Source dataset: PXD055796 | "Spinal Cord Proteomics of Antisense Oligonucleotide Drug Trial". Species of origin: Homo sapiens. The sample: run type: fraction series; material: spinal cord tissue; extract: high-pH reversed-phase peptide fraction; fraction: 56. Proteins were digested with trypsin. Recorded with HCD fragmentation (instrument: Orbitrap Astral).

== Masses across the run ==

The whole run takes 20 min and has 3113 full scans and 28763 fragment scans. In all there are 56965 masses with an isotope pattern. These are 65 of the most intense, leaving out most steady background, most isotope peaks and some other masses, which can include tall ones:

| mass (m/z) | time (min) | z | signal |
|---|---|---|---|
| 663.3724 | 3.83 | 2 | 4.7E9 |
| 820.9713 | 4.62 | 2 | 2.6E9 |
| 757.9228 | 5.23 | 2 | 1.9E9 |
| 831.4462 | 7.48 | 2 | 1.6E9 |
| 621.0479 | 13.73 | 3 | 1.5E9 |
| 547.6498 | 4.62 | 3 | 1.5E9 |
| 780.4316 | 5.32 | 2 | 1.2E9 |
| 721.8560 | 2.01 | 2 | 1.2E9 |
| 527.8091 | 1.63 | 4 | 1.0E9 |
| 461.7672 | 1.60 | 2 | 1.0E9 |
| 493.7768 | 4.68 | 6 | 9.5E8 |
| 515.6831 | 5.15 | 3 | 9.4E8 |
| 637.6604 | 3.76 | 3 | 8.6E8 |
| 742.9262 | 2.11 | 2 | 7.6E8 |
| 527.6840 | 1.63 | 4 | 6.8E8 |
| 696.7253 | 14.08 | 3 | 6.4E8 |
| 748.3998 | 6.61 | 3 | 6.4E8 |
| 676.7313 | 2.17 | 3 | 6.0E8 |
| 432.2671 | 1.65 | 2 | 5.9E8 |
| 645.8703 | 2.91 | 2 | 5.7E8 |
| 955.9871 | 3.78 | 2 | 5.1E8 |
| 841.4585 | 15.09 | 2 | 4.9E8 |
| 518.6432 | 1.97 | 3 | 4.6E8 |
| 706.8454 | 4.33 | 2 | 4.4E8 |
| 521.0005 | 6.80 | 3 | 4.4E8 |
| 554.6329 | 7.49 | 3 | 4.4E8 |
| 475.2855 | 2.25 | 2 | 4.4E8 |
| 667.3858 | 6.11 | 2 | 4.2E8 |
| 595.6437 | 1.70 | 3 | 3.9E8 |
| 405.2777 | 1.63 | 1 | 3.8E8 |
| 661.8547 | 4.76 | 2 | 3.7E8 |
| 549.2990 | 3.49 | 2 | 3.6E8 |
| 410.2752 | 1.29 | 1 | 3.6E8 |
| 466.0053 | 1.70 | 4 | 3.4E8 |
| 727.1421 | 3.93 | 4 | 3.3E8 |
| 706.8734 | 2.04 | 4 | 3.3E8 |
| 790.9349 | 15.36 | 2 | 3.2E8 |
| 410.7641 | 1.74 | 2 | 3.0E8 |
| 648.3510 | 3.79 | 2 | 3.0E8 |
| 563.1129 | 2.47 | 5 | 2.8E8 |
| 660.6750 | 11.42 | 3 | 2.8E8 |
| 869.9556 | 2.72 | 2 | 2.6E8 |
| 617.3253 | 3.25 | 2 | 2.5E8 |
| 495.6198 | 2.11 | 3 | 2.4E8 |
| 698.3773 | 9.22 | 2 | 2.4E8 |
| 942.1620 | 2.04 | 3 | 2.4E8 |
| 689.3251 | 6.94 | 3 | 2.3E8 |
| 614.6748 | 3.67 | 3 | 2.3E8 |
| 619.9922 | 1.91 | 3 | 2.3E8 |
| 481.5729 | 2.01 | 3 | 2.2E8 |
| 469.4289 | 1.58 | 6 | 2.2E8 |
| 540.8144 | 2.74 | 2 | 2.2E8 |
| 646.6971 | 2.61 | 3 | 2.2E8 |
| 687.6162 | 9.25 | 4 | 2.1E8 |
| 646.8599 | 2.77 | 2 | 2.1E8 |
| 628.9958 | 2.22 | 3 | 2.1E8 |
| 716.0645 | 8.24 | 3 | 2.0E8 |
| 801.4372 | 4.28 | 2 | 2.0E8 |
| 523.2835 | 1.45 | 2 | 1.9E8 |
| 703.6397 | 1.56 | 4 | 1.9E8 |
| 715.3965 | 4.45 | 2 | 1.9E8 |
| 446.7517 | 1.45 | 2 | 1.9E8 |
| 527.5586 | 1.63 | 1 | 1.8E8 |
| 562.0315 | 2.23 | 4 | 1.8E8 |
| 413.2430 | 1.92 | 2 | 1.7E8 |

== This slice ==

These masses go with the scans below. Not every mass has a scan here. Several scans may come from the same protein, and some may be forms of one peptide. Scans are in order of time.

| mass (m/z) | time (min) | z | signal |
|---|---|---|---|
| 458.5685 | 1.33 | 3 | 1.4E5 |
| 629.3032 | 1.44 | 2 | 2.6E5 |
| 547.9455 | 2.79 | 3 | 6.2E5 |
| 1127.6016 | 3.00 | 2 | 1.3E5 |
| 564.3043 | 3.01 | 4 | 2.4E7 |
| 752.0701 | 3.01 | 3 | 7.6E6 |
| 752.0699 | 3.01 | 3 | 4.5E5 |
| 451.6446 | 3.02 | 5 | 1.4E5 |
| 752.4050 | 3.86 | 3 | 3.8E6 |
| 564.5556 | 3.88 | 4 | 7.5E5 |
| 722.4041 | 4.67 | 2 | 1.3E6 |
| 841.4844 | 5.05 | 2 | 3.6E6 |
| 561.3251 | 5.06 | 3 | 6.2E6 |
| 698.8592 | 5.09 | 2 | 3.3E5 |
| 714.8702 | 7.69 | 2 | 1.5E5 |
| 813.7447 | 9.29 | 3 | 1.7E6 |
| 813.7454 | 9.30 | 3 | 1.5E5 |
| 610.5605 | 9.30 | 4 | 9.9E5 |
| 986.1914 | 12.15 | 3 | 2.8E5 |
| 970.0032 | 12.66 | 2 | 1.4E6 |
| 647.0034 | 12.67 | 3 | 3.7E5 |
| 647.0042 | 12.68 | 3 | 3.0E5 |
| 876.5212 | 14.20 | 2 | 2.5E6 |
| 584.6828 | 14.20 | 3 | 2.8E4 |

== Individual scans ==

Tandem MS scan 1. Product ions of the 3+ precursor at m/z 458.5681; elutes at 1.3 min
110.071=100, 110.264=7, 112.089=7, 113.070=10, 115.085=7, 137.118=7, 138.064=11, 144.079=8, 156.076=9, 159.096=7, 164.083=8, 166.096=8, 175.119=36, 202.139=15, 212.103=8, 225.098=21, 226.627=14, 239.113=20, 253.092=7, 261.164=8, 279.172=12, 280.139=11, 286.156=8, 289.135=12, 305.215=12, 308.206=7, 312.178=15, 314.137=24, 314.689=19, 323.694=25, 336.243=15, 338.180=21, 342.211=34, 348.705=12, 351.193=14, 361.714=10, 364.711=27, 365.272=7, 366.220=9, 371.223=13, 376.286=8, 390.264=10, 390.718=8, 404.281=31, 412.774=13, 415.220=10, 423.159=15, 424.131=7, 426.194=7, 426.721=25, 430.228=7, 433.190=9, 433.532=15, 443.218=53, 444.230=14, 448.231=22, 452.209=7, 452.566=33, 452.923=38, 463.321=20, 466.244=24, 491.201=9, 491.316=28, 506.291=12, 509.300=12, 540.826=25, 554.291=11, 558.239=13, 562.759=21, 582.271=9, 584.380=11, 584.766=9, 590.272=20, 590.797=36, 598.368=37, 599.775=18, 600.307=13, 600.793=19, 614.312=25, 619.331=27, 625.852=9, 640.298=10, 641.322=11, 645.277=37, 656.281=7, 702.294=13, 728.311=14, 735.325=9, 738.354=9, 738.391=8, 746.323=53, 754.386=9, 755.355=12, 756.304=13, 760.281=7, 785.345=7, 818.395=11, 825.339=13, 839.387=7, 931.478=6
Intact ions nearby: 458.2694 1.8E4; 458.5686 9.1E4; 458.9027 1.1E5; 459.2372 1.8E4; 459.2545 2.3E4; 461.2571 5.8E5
Ions assigned:
y1 +R 175.119
y2 +H 312.178
y3 +M 443.218
y4 +D 558.239
y5 +S 645.277
y6 +T 746.323
b1 +(tmtpro)-V 404.281
b2 +S 491.316
b3 2+ +H 314.689
b6 +TSD 931.478
b6 2+ 466.244
y3-NH3 426.194
y5-H2O 2+ 314.137
y6-H2O 728.311
y7-H2O 2+ 433.190
a1 376.286
a2 463.321
precursor-H2O 3+ 452.566
Imm-H 110.071
whole tag 305.215
Candidates, best first:
#1 (tmtpro)-VSHTSDMHR, probability 99%
Source protein: Adenylyl cyclase-associated protein 1 (CAP1, Q01518)

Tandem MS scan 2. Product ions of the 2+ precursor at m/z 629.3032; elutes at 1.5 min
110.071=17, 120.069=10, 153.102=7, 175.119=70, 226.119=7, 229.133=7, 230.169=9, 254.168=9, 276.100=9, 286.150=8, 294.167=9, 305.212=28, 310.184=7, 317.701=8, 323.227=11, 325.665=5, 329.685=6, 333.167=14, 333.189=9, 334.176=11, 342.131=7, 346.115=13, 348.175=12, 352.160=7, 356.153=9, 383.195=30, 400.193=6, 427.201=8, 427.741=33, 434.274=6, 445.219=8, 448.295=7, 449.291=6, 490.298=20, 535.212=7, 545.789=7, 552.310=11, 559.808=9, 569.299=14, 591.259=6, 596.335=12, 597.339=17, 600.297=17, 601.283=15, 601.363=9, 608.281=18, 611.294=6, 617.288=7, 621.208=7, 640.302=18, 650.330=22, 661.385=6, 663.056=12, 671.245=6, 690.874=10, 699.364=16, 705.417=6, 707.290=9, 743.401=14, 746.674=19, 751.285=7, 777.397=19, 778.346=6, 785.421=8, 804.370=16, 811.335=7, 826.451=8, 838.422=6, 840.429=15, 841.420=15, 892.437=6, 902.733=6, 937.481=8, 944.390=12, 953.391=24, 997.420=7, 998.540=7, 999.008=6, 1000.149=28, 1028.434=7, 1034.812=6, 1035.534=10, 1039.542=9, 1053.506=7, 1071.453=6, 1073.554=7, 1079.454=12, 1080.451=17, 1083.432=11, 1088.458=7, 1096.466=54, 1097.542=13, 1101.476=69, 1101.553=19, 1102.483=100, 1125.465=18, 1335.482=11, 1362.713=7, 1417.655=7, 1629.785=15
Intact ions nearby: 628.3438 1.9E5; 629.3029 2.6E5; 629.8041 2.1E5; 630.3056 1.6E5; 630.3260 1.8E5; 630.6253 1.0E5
Ions assigned:
y1 +R 175.119
y3 +AS 333.189
y6 +MSG 608.281
b2 +(tmtpro)-GQ 490.298
b3 +C(cam) 650.330
y6-NH3 591.259
y7-NH3 751.285
Candidates, best first:
#1 (tmtpro)-GQC(cam)MSGASR, probability 25%
Source protein: A-kinase anchor protein 8-like (AKAP8L, Q9ULX6), if the peptide is right

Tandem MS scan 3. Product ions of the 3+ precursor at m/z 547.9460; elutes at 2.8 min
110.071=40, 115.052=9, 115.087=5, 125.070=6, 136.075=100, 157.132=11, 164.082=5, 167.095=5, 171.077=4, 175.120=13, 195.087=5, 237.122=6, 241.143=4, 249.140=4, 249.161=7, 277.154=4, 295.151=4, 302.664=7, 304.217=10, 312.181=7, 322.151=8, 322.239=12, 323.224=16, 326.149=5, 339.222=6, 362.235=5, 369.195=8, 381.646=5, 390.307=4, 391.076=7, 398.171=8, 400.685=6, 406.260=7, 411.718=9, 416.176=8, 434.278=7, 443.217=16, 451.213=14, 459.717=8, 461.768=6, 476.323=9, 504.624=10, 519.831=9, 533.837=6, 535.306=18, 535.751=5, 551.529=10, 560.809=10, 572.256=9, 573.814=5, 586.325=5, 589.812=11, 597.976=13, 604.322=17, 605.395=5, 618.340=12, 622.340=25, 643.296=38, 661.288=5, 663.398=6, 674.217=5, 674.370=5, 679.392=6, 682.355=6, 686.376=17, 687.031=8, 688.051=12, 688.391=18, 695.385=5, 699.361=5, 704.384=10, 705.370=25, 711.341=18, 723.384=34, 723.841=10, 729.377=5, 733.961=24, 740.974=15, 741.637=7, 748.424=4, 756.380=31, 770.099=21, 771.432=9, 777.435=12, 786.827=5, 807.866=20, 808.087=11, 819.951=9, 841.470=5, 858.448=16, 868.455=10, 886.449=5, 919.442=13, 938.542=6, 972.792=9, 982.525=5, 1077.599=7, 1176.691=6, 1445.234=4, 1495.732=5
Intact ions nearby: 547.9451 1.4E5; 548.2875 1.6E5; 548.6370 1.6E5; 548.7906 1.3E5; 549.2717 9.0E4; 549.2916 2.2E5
Ions assigned:
y1 +R 175.120
y2 +H 312.181
y3 +M 443.217
y4 +E 572.256
y5 +A 643.296
y5 2+ 322.151
y6 +L 756.380
y7 +Y 919.442
b1 +(tmtpro)-T 406.260
b2 +E 535.306
b3 +S 622.340
b4 +T 723.384
b5 +Y 886.449
y2-NH3 295.151
y7-H2O 2+ 451.213
b3-H2O 604.322
b4-H2O 705.370
a4 695.385
a5 858.448
Imm-H 110.071
Imm-Y 136.075
Candidates, best first:
#1 (tmtpro)-TESTYLAEMHR, probability 99%
Source protein: Protein Aster-B (GRAMD1B, Q3KR37)

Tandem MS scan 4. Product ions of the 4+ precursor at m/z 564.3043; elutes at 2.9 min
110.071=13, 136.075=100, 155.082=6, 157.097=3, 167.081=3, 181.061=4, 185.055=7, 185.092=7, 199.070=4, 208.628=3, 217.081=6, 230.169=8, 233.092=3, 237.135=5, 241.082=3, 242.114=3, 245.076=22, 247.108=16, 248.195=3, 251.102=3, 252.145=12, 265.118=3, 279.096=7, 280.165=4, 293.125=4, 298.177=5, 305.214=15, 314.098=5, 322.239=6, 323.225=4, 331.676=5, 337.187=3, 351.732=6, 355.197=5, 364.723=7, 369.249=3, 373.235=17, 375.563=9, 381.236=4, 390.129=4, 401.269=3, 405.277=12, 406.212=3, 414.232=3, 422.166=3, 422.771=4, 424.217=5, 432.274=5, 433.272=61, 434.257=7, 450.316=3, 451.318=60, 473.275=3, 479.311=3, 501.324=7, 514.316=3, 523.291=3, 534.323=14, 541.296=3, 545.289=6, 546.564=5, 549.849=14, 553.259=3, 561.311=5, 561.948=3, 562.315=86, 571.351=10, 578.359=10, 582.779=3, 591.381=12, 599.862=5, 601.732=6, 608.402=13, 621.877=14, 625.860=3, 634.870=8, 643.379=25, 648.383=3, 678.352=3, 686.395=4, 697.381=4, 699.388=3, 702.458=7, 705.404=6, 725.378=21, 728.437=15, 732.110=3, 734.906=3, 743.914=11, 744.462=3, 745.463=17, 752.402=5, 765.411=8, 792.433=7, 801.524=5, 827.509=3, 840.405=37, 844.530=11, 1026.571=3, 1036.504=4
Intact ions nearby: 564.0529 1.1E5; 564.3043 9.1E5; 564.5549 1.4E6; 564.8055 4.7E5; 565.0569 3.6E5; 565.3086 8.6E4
Ions assigned:
y1 +K(tmtpro) 451.318
y2 +R(cit) 608.402
y3 +H 745.463
y3 2+ 373.235
y4 +V 844.530
y4 2+ 422.771
y5 2+ +I 479.311
y7 2+ +PS 571.351
y7 3+ 381.236
y8 2+ +G 599.862
y9 2+ +S 643.379
y11 2+ +DE 765.411
b1 +(tmtpro)-Q 433.272
b2 +E 562.315
b3 +Y 725.378
b4 +D 840.405
y2-NH3 591.381
y3-NH3 728.437
y3-NH3 2+ 364.723
y4-NH3 827.509
y6-NH3 2+ 514.316
y9-NH3 2+ 634.870
y10-NH3 2+ 699.388
b2-NH3 545.289
a1 405.277
a2 534.323
a3 697.381
internal GP 155.082
internal PS-CO 157.097
internal PS-H2O 167.081
internal PS 185.092
internal ES-H2O 199.070
internal ES 217.081
internal VH 237.135
internal SGP 242.114
internal DE 245.076
internal YD-CO 251.102
internal YD 279.096
internal PSI-H2O 280.165
internal PSI 298.177
internal GPSI 355.197
Imm-H 110.071
Imm-Y 136.075
whole tag 305.214
Candidates, best first:
#1 (tmtpro)-QEYDESGPSIVHR(cit)K(tmtpro), probability 90%
Source protein: Actin, cytoplasmic 2 (ACTG1, P63261) (or a close relative)

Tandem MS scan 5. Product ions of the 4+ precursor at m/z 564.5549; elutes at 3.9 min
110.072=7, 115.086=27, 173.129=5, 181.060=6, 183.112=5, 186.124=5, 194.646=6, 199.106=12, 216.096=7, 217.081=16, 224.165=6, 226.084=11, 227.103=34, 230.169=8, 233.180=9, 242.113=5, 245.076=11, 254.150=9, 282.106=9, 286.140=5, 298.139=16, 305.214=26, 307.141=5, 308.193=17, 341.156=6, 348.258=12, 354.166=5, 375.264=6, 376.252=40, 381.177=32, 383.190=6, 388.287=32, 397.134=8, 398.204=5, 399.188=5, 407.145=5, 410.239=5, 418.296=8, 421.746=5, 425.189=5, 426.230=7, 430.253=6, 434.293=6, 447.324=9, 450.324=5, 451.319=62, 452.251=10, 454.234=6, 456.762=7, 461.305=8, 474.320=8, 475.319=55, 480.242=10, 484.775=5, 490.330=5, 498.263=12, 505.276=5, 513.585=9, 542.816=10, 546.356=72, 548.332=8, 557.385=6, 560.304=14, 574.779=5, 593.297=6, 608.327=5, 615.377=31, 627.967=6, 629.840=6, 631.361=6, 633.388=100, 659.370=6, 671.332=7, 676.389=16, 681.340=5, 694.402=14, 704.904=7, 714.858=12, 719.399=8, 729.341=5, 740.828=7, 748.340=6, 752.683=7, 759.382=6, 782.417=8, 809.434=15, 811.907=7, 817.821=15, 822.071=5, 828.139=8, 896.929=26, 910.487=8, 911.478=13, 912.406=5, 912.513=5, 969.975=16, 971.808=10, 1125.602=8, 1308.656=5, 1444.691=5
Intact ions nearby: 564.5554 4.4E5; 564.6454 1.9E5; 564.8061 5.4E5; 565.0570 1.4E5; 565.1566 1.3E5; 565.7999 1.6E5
Ions assigned:
y1 +K(tmtpro) 451.319
y3 +EN 694.402
y4 +D 809.434
y5 +T 910.487
y12 2+ 811.907
b1 +(tmtpro)-A 376.252
b2 +V 475.319
b3 +A 546.356
b4 +S 633.388
y1-NH3 434.293
y2-NH3 548.332
y3-H2O 676.389
y9-NH3 1308.656
b4-H2O 615.377
b7-H2O 912.513
a1 348.258
a2 447.324
precursor-NH3 4+ 560.304
internal PEA 298.139
internal PEAT 399.188
whole tag 305.214
Candidates, best first:
#1 (tmtpro)-AVASPEATVSQTDENK(tmtpro), probability 99%
Source protein: WASH complex subunit 2A (WASHC2A, Q641Q2) (or a close relative)

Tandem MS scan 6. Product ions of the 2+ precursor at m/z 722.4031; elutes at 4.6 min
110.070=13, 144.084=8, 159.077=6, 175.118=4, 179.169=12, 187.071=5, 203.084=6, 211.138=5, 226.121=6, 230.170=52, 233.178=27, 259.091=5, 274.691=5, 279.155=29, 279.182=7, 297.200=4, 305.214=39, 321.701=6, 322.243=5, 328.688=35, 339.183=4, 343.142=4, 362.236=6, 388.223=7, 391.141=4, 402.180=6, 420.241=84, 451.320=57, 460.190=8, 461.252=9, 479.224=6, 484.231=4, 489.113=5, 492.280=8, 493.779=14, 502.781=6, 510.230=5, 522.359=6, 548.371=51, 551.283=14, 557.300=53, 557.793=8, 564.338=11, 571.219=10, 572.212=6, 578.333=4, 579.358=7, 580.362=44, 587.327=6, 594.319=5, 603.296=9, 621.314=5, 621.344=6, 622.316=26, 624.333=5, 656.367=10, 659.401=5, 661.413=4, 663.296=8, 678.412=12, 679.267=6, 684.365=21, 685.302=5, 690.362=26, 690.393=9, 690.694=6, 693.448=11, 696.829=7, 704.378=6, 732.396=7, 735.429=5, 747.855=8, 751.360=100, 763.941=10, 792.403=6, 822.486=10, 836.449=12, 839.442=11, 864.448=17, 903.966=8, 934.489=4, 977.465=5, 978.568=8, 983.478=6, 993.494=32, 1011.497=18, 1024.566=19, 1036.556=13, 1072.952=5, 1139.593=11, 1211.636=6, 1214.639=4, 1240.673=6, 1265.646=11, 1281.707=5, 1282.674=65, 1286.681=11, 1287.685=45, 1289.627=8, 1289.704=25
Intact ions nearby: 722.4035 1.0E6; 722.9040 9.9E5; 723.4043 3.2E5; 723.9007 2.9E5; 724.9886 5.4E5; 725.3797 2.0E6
Ions assigned:
y1 +K(tmtpro) 451.320
y2 +E 580.362
y3 +I 693.448
y4 +E 822.486
y6 +MA 1024.566
b1 +(tmtpro)-D 420.241
b2 +M 551.283
b3 +A 622.316
b4 +E 751.360
b5 +I 864.448
b6 +E 993.494
a3 594.319
a5 836.449
whole tag 305.214
Candidates, best first:
#1 (tmtpro)-DMAEIEK(tmtpro), probability 99%
Source protein: Thymosin beta-4 (TMSB4X, P62328)

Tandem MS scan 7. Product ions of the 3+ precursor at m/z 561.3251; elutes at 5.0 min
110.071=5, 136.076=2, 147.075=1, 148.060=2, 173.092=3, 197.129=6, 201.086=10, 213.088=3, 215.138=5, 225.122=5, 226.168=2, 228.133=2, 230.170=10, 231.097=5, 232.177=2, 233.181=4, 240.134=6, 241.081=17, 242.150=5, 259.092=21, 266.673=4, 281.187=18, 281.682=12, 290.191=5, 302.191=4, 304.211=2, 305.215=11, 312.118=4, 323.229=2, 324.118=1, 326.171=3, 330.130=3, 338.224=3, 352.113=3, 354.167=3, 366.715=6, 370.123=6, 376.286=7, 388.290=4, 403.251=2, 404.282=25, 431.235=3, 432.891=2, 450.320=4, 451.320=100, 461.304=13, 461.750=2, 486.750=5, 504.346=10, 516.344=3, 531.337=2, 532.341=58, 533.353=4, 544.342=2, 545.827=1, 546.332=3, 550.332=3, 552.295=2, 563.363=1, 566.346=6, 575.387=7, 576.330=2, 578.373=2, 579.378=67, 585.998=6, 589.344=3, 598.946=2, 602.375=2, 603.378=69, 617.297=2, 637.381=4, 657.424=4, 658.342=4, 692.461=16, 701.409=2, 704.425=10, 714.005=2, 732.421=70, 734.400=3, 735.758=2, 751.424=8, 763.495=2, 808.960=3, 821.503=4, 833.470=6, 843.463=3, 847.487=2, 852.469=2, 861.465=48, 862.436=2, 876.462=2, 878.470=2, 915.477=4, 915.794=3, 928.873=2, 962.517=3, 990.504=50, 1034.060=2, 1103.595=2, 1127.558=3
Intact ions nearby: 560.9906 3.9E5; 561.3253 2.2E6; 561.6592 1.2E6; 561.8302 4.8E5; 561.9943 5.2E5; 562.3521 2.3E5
Ions assigned:
y1 +K(tmtpro) 451.320
y2 +Q 579.378
y2 2+ 290.191
y3 +L 692.461
y4 +E 821.503
b1 +(tmtpro)-V 404.282
b2 +G 461.304
b3 +A 532.341
b4 +A 603.378
b5 +E 732.421
b6 +E 861.465
b7 +E 990.504
b8 +L 1103.595
y2-NH3 2+ 281.682
y3-NH3 2+ 338.224
a1 376.286
a3 504.346
a4 575.387
a5 704.425
a6 833.470
a7 962.517
internal AE-CO 173.092
internal AE 201.086
internal EE-CO 231.097
internal EE-H2O 241.081
internal LQ 242.150
internal EE 259.092
internal AEE-H2O 312.118
internal AEE 330.130
whole tag 305.215
Candidates, best first:
#1 (tmtpro)-VGAAEEELQK(tmtpro), probability 99%
Source protein: Ribosome-binding protein 1 (RRBP1, Q9P2E9)

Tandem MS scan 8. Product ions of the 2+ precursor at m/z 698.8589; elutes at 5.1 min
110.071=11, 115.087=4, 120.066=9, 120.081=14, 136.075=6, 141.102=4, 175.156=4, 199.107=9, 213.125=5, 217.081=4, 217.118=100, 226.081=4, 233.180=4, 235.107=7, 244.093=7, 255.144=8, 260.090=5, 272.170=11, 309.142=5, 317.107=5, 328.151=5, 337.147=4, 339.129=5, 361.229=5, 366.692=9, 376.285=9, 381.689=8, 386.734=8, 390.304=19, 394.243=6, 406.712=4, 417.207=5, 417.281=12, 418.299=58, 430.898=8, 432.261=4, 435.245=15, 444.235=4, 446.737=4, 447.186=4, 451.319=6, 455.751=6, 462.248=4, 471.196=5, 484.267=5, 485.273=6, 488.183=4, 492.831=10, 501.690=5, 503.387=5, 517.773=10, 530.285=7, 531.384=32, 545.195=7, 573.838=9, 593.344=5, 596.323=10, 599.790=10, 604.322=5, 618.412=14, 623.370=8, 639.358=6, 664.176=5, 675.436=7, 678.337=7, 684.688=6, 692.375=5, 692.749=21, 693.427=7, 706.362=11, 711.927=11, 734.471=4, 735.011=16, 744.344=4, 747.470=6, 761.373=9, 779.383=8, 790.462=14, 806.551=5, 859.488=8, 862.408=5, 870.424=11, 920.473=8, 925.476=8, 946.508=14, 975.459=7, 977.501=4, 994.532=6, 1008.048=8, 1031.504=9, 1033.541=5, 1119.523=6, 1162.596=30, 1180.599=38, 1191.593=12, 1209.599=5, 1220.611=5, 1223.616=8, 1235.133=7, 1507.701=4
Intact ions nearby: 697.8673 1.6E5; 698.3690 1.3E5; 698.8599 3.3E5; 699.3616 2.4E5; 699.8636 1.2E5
Ions assigned:
y1 +T 120.066
y2 +P 217.118
b1 +(tmtpro)-L 418.299
b2 +I 531.384
b3 +S 618.412
b4 +G 675.436
b5 +D 790.462
b9 1180.599
y2-H2O 199.107
y3-H2O 328.151
b6-H2O 859.488
b7-H2O 946.508
b8-H2O 1033.541
b9-H2O 1162.596
a1 390.304
a2 503.387
internal SGD 260.090
Candidates, best first:
#1 (tmtpro)-LISGDSSSEPT, probability 99%
Source protein: Collagen alpha-1(XXVIII) chain (COL28A1, Q2UY09)

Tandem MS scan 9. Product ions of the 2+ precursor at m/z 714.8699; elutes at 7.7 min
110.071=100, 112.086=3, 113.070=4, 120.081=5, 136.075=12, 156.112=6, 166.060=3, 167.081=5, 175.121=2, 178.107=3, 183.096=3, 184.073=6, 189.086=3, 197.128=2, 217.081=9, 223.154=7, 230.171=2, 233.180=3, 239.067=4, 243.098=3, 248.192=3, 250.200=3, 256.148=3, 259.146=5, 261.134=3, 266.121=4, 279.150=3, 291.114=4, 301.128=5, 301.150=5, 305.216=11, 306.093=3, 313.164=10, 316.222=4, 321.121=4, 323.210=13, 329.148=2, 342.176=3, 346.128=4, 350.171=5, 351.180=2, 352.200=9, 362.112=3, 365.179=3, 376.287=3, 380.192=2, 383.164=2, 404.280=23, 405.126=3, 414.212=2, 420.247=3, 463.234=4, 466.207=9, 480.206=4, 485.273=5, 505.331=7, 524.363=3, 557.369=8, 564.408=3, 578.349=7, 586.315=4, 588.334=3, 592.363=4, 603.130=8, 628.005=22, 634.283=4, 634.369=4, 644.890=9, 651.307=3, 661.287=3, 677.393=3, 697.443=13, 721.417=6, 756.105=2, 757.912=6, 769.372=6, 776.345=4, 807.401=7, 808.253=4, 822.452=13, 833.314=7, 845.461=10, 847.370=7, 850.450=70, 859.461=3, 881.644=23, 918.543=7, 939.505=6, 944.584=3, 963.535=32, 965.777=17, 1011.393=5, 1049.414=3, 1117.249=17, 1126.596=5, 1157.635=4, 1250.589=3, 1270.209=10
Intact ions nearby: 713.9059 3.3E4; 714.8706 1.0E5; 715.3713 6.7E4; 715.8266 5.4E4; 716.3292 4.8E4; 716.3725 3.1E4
Ions assigned:
y2 +YF 329.148
y3 +H 466.207
b1 +(tmtpro)-V 404.280
b2 +T 505.331
b3 +S 592.363
b4 +E 721.417
b5 +E 850.450
b6 +L 963.535
a1 376.287
a5 822.452
internal ELH 380.192
internal LHY 414.212
Imm-H 110.071
Imm-F 120.081
Imm-Y 136.075
whole tag 305.216
Candidates, best first:
#1 (tmtpro)-VTSEELHYF, probability 98%
Source protein: Cytochrome b-c1 complex subunit 2, mitochondrial (UQCRC2, P22695)

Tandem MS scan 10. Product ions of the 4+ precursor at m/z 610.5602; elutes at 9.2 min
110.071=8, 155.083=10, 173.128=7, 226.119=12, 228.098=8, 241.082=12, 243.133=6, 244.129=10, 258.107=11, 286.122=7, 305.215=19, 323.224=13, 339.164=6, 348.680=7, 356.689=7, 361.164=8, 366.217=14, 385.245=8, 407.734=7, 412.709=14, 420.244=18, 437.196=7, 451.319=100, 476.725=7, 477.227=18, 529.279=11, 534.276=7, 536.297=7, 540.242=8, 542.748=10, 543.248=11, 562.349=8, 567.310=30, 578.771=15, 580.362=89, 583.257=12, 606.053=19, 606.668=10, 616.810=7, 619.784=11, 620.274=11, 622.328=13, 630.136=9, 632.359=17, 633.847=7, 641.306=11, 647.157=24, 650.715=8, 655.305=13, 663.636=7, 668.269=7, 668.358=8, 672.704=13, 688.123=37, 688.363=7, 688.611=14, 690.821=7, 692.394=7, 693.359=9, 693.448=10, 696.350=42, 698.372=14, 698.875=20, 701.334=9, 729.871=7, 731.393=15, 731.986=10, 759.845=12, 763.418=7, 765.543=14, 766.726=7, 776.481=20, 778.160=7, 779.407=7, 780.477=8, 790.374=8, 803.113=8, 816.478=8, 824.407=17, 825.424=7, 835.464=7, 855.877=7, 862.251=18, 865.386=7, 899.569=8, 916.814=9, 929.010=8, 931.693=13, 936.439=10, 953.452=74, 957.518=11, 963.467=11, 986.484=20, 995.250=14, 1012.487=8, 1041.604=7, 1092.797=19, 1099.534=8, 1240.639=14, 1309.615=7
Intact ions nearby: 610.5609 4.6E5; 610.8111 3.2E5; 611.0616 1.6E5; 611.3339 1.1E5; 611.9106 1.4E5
Ions assigned:
y1 +K(tmtpro) 451.319
y2 +E 580.362
y3 +L 693.448
y4 +S 780.477
b1 +(tmtpro)-D 420.244
b2 +F 567.310
b3 +E 696.350
b4 +Q 824.407
b5 +E 953.452
y2-H2O 562.349
y10-H2O 2+ 633.847
b9-H2O 1309.615
a3 668.358
precursor-H2O 4+ 606.053
internal ATA-H2O 226.119
internal ATA 244.129
whole tag 305.215
Candidates, best first:
#1 (tmtpro)-DFEQEMATAASSSSLEK(tmtpro), probability 99%
Source protein: Actin, cytoplasmic 2 (ACTG1, P63261) (or a close relative)

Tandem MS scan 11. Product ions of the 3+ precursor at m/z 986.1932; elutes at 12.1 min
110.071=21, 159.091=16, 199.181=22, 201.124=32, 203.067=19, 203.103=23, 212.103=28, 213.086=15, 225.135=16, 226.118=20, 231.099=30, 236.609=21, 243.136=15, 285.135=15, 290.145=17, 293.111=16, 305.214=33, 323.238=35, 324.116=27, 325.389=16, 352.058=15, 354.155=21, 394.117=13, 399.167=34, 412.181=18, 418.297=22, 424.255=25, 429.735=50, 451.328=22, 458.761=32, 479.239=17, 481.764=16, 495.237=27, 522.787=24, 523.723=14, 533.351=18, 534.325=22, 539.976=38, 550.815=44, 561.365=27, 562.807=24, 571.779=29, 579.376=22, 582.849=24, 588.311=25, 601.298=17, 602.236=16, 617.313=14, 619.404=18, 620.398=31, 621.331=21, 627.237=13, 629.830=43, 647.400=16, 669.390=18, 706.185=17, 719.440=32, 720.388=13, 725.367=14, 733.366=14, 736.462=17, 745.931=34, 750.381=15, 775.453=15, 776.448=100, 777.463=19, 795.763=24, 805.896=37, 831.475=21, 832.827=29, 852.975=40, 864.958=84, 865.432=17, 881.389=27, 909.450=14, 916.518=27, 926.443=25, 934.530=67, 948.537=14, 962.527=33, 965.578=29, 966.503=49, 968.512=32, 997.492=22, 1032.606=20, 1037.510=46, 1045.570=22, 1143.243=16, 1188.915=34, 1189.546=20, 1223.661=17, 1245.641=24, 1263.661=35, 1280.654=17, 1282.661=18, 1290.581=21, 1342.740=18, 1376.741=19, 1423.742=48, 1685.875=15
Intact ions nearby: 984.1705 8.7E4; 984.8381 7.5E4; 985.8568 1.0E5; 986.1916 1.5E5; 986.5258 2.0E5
Ions assigned:
y1 +K(tmtpro) 451.328
y3 +RQ(deam) 736.462
y5 +TQ 965.578
b2 +(tmtpro)-TQ 534.325
b3 +L 647.400
b4 +E 776.448
b5 +W 962.527
b8 +TEA 1263.661
b9 +I 1376.741
y3-NH3 719.440
y4-NH3 2+ 424.255
y5-NH3 948.537
y9-NH3 2+ 725.367
b6-H2O 1045.570
b8-H2O 1245.641
a3 619.404
a5 934.530
Imm-W 159.091
whole tag 305.214
Candidates, best first:
#1 (tmtpro)-TQLEWTEAILEDEQTQRQ(deam)K(tmtpro) at M+1, probability 35%
#2 (tmtpro)-TQLEWTEAILEDEQTQ(deam)RQK(tmtpro) at M+1, probability 20%
Source protein: Ribosome-binding protein 1 (RRBP1, Q9P2E9), if the peptide is right

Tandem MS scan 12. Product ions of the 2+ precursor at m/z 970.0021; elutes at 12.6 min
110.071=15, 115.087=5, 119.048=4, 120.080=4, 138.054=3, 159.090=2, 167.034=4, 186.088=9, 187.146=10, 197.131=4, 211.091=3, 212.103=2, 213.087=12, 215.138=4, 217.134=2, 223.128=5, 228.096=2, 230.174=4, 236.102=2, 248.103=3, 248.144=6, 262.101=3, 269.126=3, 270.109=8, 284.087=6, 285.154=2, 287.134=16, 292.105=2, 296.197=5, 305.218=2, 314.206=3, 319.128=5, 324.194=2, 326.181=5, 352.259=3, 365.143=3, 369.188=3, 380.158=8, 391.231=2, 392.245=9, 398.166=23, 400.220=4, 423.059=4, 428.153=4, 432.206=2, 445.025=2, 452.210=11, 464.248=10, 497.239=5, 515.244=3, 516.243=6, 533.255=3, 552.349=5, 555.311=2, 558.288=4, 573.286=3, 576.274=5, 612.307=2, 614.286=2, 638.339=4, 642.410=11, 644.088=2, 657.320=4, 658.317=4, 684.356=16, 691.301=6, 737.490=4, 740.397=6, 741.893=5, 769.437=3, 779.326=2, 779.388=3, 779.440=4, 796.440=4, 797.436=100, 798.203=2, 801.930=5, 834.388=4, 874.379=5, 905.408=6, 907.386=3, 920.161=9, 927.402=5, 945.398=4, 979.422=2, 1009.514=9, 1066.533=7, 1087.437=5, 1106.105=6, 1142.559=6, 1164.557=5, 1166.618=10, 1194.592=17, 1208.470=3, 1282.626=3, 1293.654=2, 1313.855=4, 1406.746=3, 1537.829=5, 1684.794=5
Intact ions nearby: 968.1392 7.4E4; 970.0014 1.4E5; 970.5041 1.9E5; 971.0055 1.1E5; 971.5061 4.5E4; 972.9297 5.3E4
Ions assigned:
y2 +NE 262.101
y3 +G 319.128
y4 +I 432.206
y5 +T 533.255
y11 1142.559
b1 +(tmtpro)-S 392.245
b2 +Y 555.311
b3 +E 684.356
b4 +L 797.436
b6 +PD 1009.514
b7 +G 1066.533
b8 +Q 1194.592
b9 +V 1293.654
b10 +I 1406.746
y5-H2O 515.244
a4 769.437
internal PDG 270.109
internal GQV 285.154
internal VIT-H2O 296.197
internal VIT 314.206
internal PDGQ 398.166
Candidates, best first:
#1 (tmtpro)-SYELPDGQVITIGNE, probability 99%
Source protein: Actin, cytoplasmic 2 (ACTG1, P63261) (or a close relative)

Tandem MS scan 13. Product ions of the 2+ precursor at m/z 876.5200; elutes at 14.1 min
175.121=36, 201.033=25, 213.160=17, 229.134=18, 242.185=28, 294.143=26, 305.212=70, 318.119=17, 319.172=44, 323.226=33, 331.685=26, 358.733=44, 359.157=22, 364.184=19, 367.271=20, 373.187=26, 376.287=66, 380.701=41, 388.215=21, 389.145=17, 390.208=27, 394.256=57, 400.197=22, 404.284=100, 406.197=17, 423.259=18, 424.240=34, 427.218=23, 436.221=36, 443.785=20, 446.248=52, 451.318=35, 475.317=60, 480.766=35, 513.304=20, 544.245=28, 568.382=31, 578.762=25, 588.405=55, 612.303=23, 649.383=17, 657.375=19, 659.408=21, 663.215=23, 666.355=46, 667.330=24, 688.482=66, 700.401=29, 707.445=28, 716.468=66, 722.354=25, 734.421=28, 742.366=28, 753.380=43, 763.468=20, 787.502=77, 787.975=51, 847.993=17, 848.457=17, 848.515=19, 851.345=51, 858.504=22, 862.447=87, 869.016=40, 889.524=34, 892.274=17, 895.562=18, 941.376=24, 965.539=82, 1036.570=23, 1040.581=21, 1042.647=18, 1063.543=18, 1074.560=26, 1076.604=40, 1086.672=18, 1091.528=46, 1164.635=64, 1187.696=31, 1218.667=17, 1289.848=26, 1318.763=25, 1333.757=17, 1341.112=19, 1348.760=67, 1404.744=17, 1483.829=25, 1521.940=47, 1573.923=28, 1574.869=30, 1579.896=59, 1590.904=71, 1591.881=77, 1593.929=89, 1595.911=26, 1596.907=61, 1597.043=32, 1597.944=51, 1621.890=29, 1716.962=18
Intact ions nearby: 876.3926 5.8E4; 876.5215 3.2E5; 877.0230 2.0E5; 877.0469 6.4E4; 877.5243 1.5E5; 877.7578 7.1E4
Ions assigned:
y1 +R 175.121
y3 +SG 319.172
y4 +A 390.208
y6 +LY 666.355
y7 +S 753.380
y9 +VL 965.539
y10 +A 1036.570
y11 +Q 1164.635
y13 +AI 1348.760
b1 +(tmtpro)-V 404.284
b2 +A 475.317
b3 +I 588.405
b4 +Q 716.468
b5 +A 787.502
b8 +VLS 1086.672
y4-NH3 373.187
y8-H2O 848.457
a1 376.287
internal SLY 364.184
whole tag 305.212
Candidates, best first:
#1 (tmtpro)-VAIQAVLSLYASGR, probability 99%
Source protein: Actin, cytoplasmic 2 (ACTG1, P63261) (or a close relative)

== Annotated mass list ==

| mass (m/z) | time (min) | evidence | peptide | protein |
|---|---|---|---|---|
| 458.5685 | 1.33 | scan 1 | (tmtpro)-VSHTSDMHR | CAP1 |
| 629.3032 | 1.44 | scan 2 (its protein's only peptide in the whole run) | (tmtpro)-GQC(cam)MSGASR (only a guess) | AKAP8L, if the peptide is right (rests on one peptide) |
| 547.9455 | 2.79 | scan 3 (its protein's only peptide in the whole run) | (tmtpro)-TESTYLAEMHR | GRAMD1B (rests on one peptide) |
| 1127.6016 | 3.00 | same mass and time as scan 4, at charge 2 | (tmtpro)-QEYDESGPSIVHR(cit)K(tmtpro) | ACTG1 (or a close relative) |
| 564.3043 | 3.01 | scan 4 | (tmtpro)-QEYDESGPSIVHR(cit)K(tmtpro) | ACTG1 (or a close relative) |
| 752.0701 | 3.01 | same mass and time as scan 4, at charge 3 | (tmtpro)-QEYDESGPSIVHR(cit)K(tmtpro) | ACTG1 (or a close relative) |
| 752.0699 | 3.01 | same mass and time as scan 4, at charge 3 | (tmtpro)-QEYDESGPSIVHR(cit)K(tmtpro) | ACTG1 (or a close relative) |
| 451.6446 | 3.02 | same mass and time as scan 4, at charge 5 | (tmtpro)-QEYDESGPSIVHR(cit)K(tmtpro) | ACTG1 (or a close relative) |
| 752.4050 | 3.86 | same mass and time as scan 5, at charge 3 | (tmtpro)-AVASPEATVSQTDENK(tmtpro) | WASHC2A (or a close relative) |
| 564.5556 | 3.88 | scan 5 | (tmtpro)-AVASPEATVSQTDENK(tmtpro) | WASHC2A (or a close relative) |
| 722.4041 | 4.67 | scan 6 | (tmtpro)-DMAEIEK(tmtpro) | TMSB4X |
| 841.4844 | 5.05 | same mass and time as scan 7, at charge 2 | (tmtpro)-VGAAEEELQK(tmtpro) | RRBP1 |
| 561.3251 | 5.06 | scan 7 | (tmtpro)-VGAAEEELQK(tmtpro) | RRBP1 |
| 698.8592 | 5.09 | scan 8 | (tmtpro)-LISGDSSSEPT | COL28A1 |
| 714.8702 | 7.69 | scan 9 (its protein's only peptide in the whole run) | (tmtpro)-VTSEELHYF | UQCRC2 (rests on one peptide) |
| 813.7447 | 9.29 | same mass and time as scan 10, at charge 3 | (tmtpro)-DFEQEMATAASSSSLEK(tmtpro) | ACTG1 (or a close relative) |
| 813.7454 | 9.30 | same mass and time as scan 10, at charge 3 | (tmtpro)-DFEQEMATAASSSSLEK(tmtpro) | ACTG1 (or a close relative) |
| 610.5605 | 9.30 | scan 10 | (tmtpro)-DFEQEMATAASSSSLEK(tmtpro) | ACTG1 (or a close relative) |
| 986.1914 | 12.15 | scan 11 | (tmtpro)-TQLEWTEAILEDEQTQRQ(deam)K(tmtpro) at M+1 (only a guess) | RRBP1, if the peptide is right |
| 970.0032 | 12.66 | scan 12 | (tmtpro)-SYELPDGQVITIGNE | ACTG1 (or a close relative) |
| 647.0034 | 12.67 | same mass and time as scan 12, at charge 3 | (tmtpro)-SYELPDGQVITIGNE | ACTG1 (or a close relative) |
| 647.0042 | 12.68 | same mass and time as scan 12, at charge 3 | (tmtpro)-SYELPDGQVITIGNE | ACTG1 (or a close relative) |
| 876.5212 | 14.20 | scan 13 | (tmtpro)-VAIQAVLSLYASGR | ACTG1 (or a close relative) |
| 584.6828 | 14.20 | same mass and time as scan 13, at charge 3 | (tmtpro)-VAIQAVLSLYASGR | ACTG1 (or a close relative) |

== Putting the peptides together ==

- Scans 4, 10, 12 and 13: 4 peptides of Actin, cytoplasmic 2 (ACTG1, P63261). These scans cover residues 134-147, 222-253 and 360-373 of its 375 residues. Each could also come from a close relative.